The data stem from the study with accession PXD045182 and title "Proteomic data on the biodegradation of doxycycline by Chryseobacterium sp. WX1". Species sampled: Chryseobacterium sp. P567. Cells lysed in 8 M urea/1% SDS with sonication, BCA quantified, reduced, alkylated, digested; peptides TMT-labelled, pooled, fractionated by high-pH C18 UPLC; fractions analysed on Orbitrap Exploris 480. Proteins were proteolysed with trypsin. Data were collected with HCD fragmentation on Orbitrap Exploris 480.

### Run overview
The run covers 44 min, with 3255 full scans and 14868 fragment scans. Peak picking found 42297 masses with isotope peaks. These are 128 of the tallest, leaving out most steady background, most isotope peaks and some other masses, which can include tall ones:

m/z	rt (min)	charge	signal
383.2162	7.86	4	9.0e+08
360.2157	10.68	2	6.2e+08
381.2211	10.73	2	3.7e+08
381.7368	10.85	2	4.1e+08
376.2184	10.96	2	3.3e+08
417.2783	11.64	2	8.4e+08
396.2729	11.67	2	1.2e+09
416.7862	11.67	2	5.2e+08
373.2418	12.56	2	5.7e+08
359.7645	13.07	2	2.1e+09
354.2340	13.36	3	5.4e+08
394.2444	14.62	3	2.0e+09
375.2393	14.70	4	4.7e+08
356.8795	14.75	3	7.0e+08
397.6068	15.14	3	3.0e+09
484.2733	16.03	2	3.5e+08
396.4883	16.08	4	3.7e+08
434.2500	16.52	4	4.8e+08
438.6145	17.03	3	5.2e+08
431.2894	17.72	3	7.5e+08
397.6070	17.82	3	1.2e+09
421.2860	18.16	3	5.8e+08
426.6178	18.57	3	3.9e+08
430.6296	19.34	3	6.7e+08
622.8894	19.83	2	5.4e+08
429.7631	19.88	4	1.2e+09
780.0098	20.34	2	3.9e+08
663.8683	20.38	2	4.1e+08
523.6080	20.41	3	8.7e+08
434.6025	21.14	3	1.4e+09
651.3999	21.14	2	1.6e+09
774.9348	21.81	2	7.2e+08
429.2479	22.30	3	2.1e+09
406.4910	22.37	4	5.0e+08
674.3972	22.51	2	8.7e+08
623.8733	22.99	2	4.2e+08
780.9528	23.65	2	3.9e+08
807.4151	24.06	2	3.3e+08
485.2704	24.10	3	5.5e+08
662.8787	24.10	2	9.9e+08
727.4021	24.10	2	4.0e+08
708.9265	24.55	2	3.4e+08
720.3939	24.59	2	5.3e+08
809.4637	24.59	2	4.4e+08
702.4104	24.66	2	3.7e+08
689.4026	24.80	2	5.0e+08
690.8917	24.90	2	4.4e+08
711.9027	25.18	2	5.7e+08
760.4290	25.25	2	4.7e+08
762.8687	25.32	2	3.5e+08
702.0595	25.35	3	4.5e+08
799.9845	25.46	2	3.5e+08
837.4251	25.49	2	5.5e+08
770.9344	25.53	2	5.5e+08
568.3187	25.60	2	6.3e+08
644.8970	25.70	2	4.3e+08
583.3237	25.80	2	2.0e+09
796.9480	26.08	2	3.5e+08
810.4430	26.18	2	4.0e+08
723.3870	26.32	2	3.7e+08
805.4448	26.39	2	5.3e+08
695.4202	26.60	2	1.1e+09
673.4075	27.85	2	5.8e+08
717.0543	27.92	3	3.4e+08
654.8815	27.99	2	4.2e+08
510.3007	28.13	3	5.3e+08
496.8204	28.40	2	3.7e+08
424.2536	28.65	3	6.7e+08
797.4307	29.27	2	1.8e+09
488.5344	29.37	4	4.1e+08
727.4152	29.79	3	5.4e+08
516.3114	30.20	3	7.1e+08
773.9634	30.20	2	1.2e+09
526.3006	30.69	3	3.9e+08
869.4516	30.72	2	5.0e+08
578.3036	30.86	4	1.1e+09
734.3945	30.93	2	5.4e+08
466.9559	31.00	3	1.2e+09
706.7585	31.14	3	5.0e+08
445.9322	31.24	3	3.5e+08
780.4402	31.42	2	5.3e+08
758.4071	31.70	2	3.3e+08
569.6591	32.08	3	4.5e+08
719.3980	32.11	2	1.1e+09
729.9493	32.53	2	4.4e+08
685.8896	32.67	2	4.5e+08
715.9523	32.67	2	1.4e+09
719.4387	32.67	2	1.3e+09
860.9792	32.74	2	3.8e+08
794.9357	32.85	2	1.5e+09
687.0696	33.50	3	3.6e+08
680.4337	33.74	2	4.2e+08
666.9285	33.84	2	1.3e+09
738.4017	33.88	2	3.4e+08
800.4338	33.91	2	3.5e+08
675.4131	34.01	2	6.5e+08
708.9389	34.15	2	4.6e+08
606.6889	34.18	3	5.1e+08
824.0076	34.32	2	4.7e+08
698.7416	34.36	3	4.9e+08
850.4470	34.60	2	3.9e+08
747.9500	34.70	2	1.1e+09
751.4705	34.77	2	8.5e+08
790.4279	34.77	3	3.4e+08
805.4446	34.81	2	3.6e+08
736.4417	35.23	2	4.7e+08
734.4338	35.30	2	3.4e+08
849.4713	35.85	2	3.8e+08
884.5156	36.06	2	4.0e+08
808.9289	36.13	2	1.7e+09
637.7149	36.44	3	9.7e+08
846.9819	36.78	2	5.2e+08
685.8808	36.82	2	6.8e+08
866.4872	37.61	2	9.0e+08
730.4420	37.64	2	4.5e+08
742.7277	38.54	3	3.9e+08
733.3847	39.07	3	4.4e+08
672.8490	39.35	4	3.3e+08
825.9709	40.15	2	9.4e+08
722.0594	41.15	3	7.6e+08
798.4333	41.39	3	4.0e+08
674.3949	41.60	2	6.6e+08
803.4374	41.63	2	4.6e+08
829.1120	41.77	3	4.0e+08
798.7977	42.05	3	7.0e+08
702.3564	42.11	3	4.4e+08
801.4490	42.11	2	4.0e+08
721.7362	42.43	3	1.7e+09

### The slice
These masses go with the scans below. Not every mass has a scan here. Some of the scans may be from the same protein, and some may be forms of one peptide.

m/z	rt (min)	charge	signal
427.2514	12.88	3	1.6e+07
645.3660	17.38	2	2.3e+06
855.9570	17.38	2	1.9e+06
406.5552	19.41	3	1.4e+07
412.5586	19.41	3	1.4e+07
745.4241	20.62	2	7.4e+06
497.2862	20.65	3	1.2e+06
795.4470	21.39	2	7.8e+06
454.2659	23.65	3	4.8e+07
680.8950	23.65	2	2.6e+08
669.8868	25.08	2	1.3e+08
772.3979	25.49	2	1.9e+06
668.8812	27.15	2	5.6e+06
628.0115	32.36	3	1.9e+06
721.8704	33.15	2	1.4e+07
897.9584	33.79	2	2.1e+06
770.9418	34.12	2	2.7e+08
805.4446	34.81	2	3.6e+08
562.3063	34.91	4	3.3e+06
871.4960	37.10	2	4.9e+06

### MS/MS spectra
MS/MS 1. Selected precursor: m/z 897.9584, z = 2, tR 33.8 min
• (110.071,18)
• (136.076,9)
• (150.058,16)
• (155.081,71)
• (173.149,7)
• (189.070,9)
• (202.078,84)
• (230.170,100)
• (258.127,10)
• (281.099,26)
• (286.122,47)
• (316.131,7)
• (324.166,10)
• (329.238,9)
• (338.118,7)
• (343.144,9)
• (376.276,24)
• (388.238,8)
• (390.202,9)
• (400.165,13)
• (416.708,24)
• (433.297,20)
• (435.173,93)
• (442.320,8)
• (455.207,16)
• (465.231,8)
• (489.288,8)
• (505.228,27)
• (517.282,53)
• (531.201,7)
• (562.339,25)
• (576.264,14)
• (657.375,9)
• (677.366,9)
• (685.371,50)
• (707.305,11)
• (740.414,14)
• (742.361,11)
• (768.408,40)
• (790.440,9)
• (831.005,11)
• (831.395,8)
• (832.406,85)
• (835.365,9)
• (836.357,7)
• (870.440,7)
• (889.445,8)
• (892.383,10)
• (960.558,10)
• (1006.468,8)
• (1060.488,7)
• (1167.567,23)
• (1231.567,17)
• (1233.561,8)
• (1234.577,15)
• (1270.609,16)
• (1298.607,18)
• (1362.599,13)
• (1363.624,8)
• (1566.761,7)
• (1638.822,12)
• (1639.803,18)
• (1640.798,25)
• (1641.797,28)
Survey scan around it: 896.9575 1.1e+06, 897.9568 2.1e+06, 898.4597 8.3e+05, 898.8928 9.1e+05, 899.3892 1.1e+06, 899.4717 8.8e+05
Peaks accounted for:
mz,ion
230.17,intact tag
376.28,y1
390.20,b1
433.30,y2
505.23,b2
562.34,y3
576.26,b3
677.37,y4
707.31,b4
790.44,y5
835.37,b5
889.45,prec-NH3++
892.38,b6
960.56,y7
Call: (+229.16)-C(+57.02)DAMQGLLDEGK(+229.16) (very strong)

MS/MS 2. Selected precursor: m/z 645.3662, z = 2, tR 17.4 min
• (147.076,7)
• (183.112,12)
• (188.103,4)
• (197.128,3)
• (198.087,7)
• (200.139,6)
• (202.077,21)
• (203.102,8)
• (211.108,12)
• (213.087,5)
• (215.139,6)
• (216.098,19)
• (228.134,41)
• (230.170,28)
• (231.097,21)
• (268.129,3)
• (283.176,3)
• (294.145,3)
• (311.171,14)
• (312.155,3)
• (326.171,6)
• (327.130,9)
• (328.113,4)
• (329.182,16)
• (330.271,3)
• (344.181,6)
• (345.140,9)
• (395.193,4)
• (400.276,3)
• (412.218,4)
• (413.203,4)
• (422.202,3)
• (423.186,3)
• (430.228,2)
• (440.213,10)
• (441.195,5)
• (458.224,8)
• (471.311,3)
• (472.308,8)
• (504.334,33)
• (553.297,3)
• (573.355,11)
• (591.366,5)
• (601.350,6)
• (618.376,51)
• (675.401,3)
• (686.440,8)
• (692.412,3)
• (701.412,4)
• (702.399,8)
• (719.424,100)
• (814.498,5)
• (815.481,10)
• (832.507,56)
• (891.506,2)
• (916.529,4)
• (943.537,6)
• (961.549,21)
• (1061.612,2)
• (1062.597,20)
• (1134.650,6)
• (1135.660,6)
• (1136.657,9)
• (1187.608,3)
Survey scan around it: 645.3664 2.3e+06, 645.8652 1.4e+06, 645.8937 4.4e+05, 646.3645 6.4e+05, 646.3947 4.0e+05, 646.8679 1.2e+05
Peaks accounted for:
mz,ion
147.08,y1
188.10,int. NT-CO
197.13,int. LT-H2O
198.09,int. NT-H2O
200.14,a2
203.10,int. TE-CO
211.11,b2-NH3
213.09,int. TE-H2O
215.14,int. LT
216.10,int. NT
228.13,b2
230.17,intact tag
231.10,int. TE
311.17,b3-H2O
312.16,b3-NH3
326.17,int. TEL-H2O
327.13,int. NTE-H2O
329.18,b3
344.18,int. TEL
345.14,int. NTE
430.23,a4
440.21,b4-H2O
441.20,b4-NH3
458.22,b4
472.31,int. NK(+229.16)
504.33,y2
553.30,b5-H2O
573.36,int. TNK(+229.16)
601.35,y3-NH3
618.38,y3
686.44,int. LTNK(+229.16)
701.41,y4-H2O
702.40,y4-NH3
719.42,y4
814.50,y5-H2O
815.48,y5-NH3
832.51,y5
943.54,y6-H2O
961.55,y6
1062.60,y7
Call: LNTELTNK(+229.16)Q (very strong)

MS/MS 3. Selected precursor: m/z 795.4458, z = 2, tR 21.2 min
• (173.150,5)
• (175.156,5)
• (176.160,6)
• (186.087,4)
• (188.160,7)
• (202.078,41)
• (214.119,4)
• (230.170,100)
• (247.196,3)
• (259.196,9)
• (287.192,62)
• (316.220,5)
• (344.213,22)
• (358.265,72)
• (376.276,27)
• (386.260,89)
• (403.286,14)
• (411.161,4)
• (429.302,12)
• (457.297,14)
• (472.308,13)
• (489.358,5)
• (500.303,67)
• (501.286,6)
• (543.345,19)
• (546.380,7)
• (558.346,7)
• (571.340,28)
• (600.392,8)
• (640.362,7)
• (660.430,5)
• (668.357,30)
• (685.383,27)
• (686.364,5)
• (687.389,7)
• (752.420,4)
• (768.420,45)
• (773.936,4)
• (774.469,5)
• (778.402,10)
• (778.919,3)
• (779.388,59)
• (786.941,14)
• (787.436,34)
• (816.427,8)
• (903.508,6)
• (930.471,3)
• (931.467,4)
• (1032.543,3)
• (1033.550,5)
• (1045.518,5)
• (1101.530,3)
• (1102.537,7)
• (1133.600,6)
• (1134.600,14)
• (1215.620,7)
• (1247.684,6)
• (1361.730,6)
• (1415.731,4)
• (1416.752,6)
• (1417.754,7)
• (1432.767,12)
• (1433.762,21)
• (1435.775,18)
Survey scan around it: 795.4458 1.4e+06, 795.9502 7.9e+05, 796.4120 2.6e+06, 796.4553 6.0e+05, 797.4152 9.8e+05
Peaks accounted for:
mz,ion
230.17,intact tag
316.22,a1
344.21,b1
358.27,y1-H2O
376.28,y1
429.30,a2
457.30,b2
489.36,y2
546.38,y3
558.35,b3
660.43,y4
687.39,b4
774.47,y5
786.94,prec-NH3++
816.43,b5
903.51,y6
930.47,b6
1032.54,y7
1101.53,b8
1133.60,y8
Call: (+229.16)-NITEENNGIK(+229.16) (strong)

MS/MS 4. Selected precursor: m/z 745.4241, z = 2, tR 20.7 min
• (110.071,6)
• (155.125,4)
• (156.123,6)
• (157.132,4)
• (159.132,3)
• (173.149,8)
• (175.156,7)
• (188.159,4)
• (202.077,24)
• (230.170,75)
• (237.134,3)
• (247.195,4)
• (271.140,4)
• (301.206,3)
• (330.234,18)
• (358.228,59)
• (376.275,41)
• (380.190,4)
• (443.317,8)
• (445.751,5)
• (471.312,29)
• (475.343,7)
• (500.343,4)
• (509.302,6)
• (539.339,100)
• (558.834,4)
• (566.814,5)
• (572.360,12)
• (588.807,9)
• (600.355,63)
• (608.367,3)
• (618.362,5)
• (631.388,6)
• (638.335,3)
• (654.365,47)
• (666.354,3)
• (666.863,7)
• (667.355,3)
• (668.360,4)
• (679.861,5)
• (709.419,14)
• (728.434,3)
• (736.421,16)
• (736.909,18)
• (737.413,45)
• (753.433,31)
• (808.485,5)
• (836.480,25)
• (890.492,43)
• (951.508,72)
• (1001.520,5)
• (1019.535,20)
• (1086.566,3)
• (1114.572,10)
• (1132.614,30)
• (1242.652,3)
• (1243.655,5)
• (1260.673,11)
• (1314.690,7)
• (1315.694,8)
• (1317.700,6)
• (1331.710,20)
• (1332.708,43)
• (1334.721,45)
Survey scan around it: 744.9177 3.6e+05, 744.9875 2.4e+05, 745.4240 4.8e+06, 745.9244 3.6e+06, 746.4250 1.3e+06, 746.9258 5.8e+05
Peaks accounted for:
mz,ion
110.07,imm(H)
230.17,intact tag
237.13,int. HV
330.23,a1
358.23,b1
376.28,y1
380.19,int. LEH
443.32,a2
445.75,y5++
471.31,b2
539.34,y2
566.81,y7++
572.36,a3
600.36,b3
654.37,y3
709.42,a4
736.42,prec-H2O++
736.91,prec-NH3++
737.41,b4
753.43,y4
808.49,a5
836.48,b5
890.49,y5
951.51,b6
1001.52,y6-H2O
1019.54,y6
1114.57,b7
1132.61,y7
Call: (+229.16)-QLEHVDYK(+229.16) (very strong)

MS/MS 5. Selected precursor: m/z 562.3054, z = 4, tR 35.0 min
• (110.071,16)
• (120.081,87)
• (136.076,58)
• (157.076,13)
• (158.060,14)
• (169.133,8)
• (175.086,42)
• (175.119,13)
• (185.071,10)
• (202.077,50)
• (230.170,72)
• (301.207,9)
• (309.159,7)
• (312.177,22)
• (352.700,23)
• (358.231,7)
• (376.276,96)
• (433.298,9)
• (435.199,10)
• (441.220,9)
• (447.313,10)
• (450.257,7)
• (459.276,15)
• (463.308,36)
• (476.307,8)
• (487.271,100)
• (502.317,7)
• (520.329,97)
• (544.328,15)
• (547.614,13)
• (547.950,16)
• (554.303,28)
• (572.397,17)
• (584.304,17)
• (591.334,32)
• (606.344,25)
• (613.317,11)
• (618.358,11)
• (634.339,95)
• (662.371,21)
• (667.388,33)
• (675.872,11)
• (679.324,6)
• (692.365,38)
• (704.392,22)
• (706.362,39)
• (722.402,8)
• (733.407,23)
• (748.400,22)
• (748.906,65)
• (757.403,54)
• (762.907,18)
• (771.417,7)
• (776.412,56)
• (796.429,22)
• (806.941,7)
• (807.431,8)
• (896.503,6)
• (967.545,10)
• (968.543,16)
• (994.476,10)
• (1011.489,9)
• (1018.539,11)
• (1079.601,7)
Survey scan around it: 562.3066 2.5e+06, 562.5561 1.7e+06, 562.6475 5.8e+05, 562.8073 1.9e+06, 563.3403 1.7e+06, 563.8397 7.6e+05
Peaks accounted for:
mz,ion
120.08,imm(F)
136.08,imm(Y)
230.17,intact tag
301.21,b1
352.70,y4-H2O++
358.23,b2
376.28,y1
435.20,int. YDR
459.28,a3
463.31,y2
487.27,b3
502.32,y3-H2O
520.33,y3
584.30,b8++
606.34,a4
618.36,y8++
634.34,b4
675.87,y9++
704.39,y4-H2O
706.36,b10++
722.40,y4
733.41,b5
748.40,y10-H2O++
757.40,y10++
762.91,b11++
806.94,y11++
1011.49,b7
1079.60,y7
Call: (+229.16)-AGEFVYDRPFLW(+15.99)GSK(+229.16) (strong)

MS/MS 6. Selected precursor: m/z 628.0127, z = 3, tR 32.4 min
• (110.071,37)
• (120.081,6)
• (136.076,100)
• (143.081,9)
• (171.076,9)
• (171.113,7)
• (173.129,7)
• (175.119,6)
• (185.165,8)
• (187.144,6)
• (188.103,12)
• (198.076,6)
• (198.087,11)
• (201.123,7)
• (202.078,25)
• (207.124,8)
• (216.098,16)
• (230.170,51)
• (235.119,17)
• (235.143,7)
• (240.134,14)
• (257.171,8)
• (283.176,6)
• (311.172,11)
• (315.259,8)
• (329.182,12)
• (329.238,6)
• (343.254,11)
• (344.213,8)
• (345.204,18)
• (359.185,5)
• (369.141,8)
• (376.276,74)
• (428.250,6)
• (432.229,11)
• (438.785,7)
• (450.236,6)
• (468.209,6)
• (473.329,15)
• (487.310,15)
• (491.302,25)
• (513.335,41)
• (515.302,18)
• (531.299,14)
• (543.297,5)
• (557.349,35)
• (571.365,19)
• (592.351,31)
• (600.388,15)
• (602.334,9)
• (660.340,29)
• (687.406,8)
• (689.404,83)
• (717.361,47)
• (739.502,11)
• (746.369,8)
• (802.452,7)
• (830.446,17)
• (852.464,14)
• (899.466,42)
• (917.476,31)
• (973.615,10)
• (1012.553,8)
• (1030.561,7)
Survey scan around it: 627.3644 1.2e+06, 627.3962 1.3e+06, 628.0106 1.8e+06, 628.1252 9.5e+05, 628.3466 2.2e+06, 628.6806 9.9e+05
Peaks accounted for:
mz,ion
136.08,imm(Y)
171.11,int. GI
173.13,int. IS-CO
201.12,int. IS
230.17,intact tag
345.20,y4++
376.28,y1
432.23,b2
491.30,y2
531.30,b3
592.35,y3
660.34,b4
689.40,y4
717.36,b5
802.45,a6
830.45,b6
852.46,y5
899.47,b7-H2O
917.48,b7
1012.55,b8-H2O
1030.56,b8
Call: (+229.16)-SDVEGISIYPTDK(+229.16) (very strong)

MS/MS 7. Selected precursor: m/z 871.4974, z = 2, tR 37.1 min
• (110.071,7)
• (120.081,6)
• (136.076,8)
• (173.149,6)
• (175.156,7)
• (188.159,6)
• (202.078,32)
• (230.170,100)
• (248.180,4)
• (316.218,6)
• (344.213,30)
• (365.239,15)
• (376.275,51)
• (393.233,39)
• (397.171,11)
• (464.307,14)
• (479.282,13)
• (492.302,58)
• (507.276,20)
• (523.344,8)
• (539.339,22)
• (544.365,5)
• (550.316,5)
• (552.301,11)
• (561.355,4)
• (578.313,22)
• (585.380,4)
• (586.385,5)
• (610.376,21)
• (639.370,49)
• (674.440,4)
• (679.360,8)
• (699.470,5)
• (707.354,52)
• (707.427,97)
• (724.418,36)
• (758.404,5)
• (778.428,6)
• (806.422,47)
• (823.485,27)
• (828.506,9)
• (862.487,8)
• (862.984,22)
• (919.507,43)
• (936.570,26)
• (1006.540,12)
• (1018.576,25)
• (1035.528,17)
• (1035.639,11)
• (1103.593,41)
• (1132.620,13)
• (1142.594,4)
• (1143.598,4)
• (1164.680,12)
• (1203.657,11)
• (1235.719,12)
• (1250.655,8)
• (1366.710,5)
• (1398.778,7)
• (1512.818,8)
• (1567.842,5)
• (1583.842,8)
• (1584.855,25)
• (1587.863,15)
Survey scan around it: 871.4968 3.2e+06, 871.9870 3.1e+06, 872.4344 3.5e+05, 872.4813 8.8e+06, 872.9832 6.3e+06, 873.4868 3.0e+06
Peaks accounted for:
mz,ion
136.08,imm(Y)
230.17,intact tag
316.22,a1
344.21,b1
376.28,y1
479.28,a2
507.28,b2
539.34,y2
550.32,a3
578.31,b3
610.38,y3
679.36,a4
707.35,b4
724.42,y4
778.43,a5
806.42,b5
823.49,y5
862.49,prec-H2O++
862.98,prec-NH3++
919.51,b6
936.57,y6
1018.58,b7
1035.64,y7
1132.62,b8
1164.68,y8
1203.66,b9
1235.72,y9
1366.71,b10
1398.78,y10
Call: (+229.16)-NYAEVLVNAYK(+229.16) (very strong)

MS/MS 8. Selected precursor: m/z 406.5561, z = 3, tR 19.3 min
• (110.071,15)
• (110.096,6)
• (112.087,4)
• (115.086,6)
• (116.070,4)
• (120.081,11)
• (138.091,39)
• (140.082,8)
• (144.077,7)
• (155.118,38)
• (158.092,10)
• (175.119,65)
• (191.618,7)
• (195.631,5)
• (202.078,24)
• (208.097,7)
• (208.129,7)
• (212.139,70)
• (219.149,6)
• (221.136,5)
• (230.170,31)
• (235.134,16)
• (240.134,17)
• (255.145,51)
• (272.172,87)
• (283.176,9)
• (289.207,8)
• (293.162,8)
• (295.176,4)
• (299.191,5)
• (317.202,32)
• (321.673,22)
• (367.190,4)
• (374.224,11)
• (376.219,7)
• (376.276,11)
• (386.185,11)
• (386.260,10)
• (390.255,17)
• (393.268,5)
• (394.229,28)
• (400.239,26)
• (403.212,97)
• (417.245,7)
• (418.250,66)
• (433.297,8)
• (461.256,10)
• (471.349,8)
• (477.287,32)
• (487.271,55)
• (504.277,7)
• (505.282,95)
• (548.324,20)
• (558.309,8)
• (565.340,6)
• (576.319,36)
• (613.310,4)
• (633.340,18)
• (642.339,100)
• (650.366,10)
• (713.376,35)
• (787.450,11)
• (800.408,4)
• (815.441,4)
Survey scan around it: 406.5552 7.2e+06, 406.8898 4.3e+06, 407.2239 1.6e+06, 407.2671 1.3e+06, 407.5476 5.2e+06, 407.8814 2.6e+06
Peaks accounted for:
mz,ion
112.09,imm(R-NH3)
158.09,y1-NH3
175.12,y1
230.17,intact tag
240.13,int. GS(-18.01)I
255.15,y2-NH3
272.17,y2
289.21,a1
293.16,y5++
317.20,b1
321.67,y6++
386.19,y3-NH3
390.26,a2
400.24,b2-H2O
403.21,y3
418.25,b2
477.29,a3
487.27,b3-H2O
505.28,b3
548.32,a4
558.31,b4-H2O
576.32,b4
633.34,b5
642.34,y6
713.38,y7
787.45,a7
800.41,y8
815.44,b7
Call: (+229.16)-STSAGS(-18.01)IMPR (strong)

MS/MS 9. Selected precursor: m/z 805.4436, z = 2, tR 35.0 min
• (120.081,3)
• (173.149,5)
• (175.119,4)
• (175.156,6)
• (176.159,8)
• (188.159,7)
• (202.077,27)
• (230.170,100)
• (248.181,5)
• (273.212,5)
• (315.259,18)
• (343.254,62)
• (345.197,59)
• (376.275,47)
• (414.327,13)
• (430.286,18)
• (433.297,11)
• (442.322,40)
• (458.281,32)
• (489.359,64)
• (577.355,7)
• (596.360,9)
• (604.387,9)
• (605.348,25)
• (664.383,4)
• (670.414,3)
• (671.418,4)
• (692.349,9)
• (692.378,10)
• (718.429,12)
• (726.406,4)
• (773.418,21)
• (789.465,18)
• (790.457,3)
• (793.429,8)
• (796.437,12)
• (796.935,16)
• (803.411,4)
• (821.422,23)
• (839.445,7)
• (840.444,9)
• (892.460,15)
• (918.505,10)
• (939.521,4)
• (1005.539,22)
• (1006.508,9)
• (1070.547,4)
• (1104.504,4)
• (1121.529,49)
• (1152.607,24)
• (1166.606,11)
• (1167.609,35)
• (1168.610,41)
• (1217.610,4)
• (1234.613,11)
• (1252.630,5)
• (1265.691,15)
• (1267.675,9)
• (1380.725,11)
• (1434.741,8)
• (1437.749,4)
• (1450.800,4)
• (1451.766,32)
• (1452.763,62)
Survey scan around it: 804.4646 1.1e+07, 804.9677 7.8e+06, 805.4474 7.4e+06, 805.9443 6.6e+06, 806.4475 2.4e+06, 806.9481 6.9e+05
Peaks accounted for:
mz,ion
120.08,imm(F)
230.17,intact tag
345.20,b1
376.28,y1
430.29,a2
458.28,b2
489.36,y2
577.36,a3
604.39,y3
605.35,b3
664.38,a4
692.38,b4
718.43,y4
789.47,y5
793.43,a5
796.44,prec-H2O++
796.94,prec-NH3++
803.41,b5-H2O
821.42,b5
892.46,b6
918.51,y6
1005.54,y7
1006.51,b7
1104.50,b8-NH3
1121.53,b8
1152.61,y8
1234.61,b9
1265.69,y9
Call: (+229.16)-DIFSEANDLK(+229.16) (very strong)

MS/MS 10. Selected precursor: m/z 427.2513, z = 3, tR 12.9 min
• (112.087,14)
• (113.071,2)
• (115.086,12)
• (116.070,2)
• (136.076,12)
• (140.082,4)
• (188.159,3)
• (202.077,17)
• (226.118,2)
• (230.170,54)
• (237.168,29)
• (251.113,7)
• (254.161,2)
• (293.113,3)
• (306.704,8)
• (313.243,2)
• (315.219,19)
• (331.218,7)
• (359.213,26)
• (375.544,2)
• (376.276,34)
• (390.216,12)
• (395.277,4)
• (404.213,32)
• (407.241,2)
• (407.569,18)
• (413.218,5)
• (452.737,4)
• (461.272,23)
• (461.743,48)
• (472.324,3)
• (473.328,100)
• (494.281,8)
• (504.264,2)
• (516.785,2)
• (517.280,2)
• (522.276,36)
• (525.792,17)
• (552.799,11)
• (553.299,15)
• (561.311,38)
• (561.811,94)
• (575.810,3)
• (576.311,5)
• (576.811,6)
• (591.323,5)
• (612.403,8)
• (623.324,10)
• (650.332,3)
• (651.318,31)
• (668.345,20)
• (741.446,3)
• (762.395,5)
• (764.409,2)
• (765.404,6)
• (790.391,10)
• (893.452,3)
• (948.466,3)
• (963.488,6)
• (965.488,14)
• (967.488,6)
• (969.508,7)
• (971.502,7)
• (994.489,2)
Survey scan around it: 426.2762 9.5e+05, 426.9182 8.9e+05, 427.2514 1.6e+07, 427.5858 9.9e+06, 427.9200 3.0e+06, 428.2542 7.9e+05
Peaks accounted for: -
Call: no peptide assigned

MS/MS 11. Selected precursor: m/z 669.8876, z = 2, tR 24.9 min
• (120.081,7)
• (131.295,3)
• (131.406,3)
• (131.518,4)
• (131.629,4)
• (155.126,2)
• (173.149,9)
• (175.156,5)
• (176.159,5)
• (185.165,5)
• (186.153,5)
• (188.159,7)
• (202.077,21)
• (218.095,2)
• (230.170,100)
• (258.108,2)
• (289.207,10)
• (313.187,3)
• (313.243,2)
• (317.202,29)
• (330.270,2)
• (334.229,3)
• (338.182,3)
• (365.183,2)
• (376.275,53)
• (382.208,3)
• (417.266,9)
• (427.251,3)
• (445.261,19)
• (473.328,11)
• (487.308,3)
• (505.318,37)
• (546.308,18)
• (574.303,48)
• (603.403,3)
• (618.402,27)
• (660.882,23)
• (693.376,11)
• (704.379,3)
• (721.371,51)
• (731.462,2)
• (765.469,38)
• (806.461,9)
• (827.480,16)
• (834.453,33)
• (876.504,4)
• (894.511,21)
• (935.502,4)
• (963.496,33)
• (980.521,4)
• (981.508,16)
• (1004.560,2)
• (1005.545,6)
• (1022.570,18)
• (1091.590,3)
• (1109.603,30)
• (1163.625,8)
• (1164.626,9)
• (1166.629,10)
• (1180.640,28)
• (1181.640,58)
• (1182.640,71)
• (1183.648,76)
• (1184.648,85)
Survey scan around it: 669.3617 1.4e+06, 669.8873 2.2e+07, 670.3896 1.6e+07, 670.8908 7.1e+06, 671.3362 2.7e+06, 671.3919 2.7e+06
Peaks accounted for:
mz,ion
120.08,imm(F)
230.17,intact tag
258.11,int. QE
289.21,a1
317.20,b1
376.28,y1
417.27,a2
427.25,b2-H2O
445.26,b2
487.31,y2-H2O
505.32,y2
546.31,a3
574.30,b3
618.40,y3
660.88,prec-H2O++
693.38,a4
721.37,b4
765.47,y4
806.46,a5
834.45,b5
876.50,y5-H2O
894.51,y5
935.50,a6
963.50,b6
1004.56,y6-H2O
1005.55,y6-NH3
1022.57,y6
Call: (+229.16)-SQEFIEK(+229.16) (strong)

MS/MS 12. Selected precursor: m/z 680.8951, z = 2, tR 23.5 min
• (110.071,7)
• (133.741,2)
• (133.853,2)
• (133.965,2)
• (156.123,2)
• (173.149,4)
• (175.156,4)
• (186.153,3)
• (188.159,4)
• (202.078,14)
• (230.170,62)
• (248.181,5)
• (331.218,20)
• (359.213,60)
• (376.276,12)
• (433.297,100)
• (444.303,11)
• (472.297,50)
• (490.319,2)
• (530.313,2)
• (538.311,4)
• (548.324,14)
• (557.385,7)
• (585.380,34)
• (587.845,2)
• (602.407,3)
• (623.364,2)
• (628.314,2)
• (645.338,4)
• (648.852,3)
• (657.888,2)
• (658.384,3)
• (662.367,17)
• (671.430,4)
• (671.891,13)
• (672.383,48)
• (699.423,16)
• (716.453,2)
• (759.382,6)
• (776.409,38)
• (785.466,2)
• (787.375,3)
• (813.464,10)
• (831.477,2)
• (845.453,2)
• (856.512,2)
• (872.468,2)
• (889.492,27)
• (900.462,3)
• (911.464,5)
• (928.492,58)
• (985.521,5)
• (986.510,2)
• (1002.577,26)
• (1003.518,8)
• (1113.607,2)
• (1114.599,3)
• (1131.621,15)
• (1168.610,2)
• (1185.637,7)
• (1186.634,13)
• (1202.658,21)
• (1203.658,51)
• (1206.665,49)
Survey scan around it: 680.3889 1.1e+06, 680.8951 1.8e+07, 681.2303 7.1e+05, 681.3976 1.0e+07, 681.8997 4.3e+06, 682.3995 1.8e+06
Peaks accounted for:
mz,ion
230.17,intact tag
331.22,a1
359.21,b1
376.28,y1
433.30,y2
444.30,a2
472.30,b2
530.31,y3-H2O
548.32,y3
557.39,a3
585.38,b3
645.34,y4-NH3
662.37,y4
671.43,a4
671.89,prec-H2O++
672.38,prec-NH3++
699.42,b4
759.38,y5-NH3
776.41,y5
785.47,a5
813.46,b5
872.47,y6-NH3
889.49,y6
911.46,b6-NH3
928.49,b6
985.52,b7
1002.58,y7
Call: (+229.16)-ELLNNDGK(+229.16) (very strong)

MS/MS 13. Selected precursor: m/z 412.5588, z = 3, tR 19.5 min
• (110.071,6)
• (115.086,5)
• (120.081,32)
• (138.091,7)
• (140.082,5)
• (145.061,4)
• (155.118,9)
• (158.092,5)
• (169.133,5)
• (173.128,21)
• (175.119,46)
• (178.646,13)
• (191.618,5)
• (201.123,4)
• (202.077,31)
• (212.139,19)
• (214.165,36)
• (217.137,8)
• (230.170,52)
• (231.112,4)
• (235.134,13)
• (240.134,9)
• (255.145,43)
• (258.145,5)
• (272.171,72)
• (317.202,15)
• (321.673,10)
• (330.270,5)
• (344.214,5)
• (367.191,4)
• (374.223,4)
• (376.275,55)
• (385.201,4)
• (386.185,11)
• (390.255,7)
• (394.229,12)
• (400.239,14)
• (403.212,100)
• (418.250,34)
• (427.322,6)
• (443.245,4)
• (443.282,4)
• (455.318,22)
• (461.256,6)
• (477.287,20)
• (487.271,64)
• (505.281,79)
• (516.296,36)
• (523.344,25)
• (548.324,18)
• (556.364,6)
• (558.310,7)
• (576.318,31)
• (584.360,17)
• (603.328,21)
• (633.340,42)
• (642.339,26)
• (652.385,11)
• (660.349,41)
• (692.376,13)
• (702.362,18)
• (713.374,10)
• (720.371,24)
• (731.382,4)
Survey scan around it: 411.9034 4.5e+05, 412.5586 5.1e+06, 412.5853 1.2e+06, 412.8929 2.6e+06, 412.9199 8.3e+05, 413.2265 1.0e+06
Compared with scan 8, the neutral mass is about 18.01 Da heavier. Shared peaks include that scan's b1, b2, b3, b4, b5, y1, y2 and y3. Moved by the same mass: that scan's y6 to 660.35, y7 to 731.38.
Peaks accounted for:
mz,ion
145.06,int. GS
158.09,y1-NH3
173.13,int. SI-CO
175.12,y1
201.12,int. SI
230.17,intact tag
240.13,int. GSI-H2O
255.15,y2-NH3
258.15,int. GSI
272.17,y2
317.20,b1
321.67,y6-H2O++
385.20,y3-H2O
386.19,y3-NH3
390.26,a2
400.24,b2-H2O
403.21,y3
418.25,b2
477.29,a3
487.27,b3-H2O
505.28,b3
516.30,y4
548.32,a4
558.31,b4-H2O
576.32,b4
603.33,y5
633.34,b5
642.34,y6-H2O
660.35,y6
692.38,a6
702.36,b6-H2O
713.37,y7-H2O
720.37,b6
731.38,y7
Call: (+229.16)-STSAGSIMPR (very strong)

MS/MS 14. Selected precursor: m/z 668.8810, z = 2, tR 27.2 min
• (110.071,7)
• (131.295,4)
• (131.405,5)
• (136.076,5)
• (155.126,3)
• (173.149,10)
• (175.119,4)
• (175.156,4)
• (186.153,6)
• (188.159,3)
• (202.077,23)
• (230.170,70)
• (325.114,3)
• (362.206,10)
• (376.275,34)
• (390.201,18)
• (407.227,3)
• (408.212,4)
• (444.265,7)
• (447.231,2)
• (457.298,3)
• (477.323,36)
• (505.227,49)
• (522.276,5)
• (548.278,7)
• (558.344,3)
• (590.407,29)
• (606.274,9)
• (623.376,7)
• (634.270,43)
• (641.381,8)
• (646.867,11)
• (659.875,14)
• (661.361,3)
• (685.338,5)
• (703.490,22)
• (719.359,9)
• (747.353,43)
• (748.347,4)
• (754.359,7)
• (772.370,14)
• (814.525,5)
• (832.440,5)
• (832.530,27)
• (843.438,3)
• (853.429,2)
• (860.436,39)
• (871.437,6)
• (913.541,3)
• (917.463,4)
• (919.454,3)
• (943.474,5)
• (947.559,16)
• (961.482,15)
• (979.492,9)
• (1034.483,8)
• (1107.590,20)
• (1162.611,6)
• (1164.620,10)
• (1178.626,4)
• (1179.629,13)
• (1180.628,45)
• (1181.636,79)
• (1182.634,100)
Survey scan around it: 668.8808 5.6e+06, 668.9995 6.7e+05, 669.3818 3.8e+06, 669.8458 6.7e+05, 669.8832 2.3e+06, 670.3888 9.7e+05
Peaks accounted for:
mz,ion
230.17,intact tag
362.21,a1
376.28,y1
390.20,b1
477.32,y2
505.23,b2
590.41,y3
606.27,a3
634.27,b3
659.88,prec-H2O++
703.49,y4
719.36,a4
747.35,b4
814.53,y5-H2O
832.44,a5
832.53,y5
860.44,b5
943.47,b6-H2O
947.56,y6
961.48,b6
Call: (+229.16)-C(+57.02)DELLTK(+229.16) (very strong)

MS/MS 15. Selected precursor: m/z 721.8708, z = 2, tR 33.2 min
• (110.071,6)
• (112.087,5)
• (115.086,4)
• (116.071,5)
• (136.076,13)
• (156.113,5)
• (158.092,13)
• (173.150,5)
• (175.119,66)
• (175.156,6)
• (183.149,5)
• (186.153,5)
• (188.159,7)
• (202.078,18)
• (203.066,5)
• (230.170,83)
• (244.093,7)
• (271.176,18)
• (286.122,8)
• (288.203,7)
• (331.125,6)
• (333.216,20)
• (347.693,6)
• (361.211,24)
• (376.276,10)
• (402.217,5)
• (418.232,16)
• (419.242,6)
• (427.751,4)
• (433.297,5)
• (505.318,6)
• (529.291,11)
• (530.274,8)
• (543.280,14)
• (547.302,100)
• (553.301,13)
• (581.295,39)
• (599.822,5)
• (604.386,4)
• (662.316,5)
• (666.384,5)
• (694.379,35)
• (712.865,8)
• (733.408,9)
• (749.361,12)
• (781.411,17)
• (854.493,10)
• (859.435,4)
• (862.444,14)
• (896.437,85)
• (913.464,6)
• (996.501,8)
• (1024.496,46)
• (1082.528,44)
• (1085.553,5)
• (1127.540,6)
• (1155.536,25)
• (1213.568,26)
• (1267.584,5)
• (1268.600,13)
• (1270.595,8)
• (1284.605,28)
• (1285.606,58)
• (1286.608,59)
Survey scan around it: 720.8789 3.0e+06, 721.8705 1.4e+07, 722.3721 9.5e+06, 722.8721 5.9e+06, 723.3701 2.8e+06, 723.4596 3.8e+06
Peaks accounted for:
mz,ion
112.09,imm(R-NH3)
136.08,imm(Y)
158.09,y1-NH3
175.12,y1
203.07,int. SD
230.17,intact tag
244.09,int. DQ
271.18,y2-NH3
288.20,y2
331.13,int. SDQ
333.22,a1
361.21,b1
402.22,y3-NH3
418.23,b2
419.24,y3
529.29,y4-H2O
530.27,y4-NH3
547.30,y4
553.30,a3
581.30,b3
666.38,a4
694.38,b4
712.87,prec-H2O++
749.36,y6
781.41,b5
862.44,y7
896.44,b6
996.50,a7
1024.50,b7
1082.53,y9
1127.54,a8
1155.54,b8
Call: (+229.16)-MGYLSDQMLR (very strong)

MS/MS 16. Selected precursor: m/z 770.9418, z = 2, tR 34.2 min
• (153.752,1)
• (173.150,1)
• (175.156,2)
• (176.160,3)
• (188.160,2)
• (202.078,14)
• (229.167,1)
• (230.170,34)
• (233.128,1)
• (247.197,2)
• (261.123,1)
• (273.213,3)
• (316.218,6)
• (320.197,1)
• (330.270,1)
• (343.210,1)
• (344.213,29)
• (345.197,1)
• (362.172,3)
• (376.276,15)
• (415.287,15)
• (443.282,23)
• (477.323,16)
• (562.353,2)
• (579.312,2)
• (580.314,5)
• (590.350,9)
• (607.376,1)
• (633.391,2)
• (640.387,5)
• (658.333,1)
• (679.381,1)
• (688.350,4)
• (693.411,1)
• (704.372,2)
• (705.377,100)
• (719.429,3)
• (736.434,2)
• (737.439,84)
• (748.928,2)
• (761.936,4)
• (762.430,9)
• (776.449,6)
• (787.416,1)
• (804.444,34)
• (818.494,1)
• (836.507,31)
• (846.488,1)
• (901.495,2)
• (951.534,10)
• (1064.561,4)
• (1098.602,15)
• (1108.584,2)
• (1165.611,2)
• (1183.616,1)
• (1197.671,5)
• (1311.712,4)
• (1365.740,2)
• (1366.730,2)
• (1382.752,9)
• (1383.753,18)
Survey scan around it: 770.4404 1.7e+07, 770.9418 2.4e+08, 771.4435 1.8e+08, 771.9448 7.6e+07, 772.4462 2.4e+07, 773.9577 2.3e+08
Peaks accounted for:
mz,ion
230.17,intact tag
233.13,int. PY-CO
261.12,int. PY
316.22,a1
344.21,b1
362.17,int. VFD
376.28,y1
415.29,a2
443.28,b2
477.32,y2
562.35,a3
590.35,b3
640.39,y3
688.35,b4-NH3
705.38,b4
719.43,y4-H2O
737.44,y4
761.94,prec-H2O++
762.43,prec-NH3++
776.45,a5
787.42,b5-NH3
804.44,b5
818.49,y5-H2O
836.51,y5
901.50,b6
951.53,y6
1064.56,b7
1098.60,y7
1165.61,b8
1197.67,y8
Call: (+229.16)-NVFDVPYTK(+229.16) (very strong)

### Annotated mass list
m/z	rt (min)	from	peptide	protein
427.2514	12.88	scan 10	unassigned	-
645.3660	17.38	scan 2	LNTELTNK(+229.16)Q	rpmC
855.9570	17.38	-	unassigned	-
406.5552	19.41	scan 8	(+229.16)-STSAGS(-18.01)IMPR	ccoN
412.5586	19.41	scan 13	(+229.16)-STSAGSIMPR	ccoN
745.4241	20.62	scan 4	(+229.16)-QLEHVDYK(+229.16)	DUF885 domain-containing protein (A0A411DRY4)
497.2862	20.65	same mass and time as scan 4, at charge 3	(+229.16)-QLEHVDYK(+229.16)	DUF885 domain-containing protein (A0A411DRY4)
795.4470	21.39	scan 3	(+229.16)-NITEENNGIK(+229.16)	Peptidase M23 (A0AAD0YZ06)
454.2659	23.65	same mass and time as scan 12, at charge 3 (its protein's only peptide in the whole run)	(+229.16)-ELLNNDGK(+229.16)	speB (rests on one peptide)
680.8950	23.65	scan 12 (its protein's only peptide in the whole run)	(+229.16)-ELLNNDGK(+229.16)	speB (rests on one peptide)
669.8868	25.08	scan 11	(+229.16)-SQEFIEK(+229.16)	thiC
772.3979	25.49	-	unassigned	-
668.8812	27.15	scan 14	(+229.16)-C(+57.02)DELLTK(+229.16)	Ferritin-like domain-containing protein (A0A411DTP0)
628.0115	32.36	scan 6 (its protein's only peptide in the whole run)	(+229.16)-SDVEGISIYPTDK(+229.16)	Phytase (A0A411DSR7) (rests on one peptide)
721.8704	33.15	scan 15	(+229.16)-MGYLSDQMLR	DUF885 domain-containing protein (A0A411DRY4)
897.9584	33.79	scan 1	(+229.16)-C(+57.02)DAMQGLLDEGK(+229.16)	Ferritin-like domain-containing protein (A0A411DTP0)
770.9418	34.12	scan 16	(+229.16)-NVFDVPYTK(+229.16)	ccoN
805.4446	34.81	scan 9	(+229.16)-DIFSEANDLK(+229.16)	ccoN
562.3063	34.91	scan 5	(+229.16)-AGEFVYDRPFLW(+15.99)GSK(+229.16)	ccoN
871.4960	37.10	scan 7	(+229.16)-NYAEVLVNAYK(+229.16)	Peptidase M23 (A0AAD0YZ06)

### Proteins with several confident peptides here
- Scans 1 and 14: 2 peptides of Ferritin-like domain-containing protein (EU348_22210, A0A411DTP0, Chryseobacterium indologenes). These scans cover residues 102-113 and 173-179 of its 190 residues.
- Scans 3 and 7: 2 peptides of Peptidase M23 (EG352_17830, A0AAD0YZ06, Chryseobacterium indologenes). These scans cover residues 106-116 and 418-427 of its 520 residues.
- Scans 4 and 15: 2 peptides of DUF885 domain-containing protein (EU348_18890, A0A411DRY4, Chryseobacterium indologenes). These scans cover residues 89-96 and 483-492 of its 598 residues.
- Scans 5, 8, 9, 13 and 16: 4 peptides of cytochrome-c oxidase (ccoN, A0A411DP13, Chryseobacterium indologenes). These scans cover residues 602-616, 643-652, 675-683 and 703-712 of its 753 residues.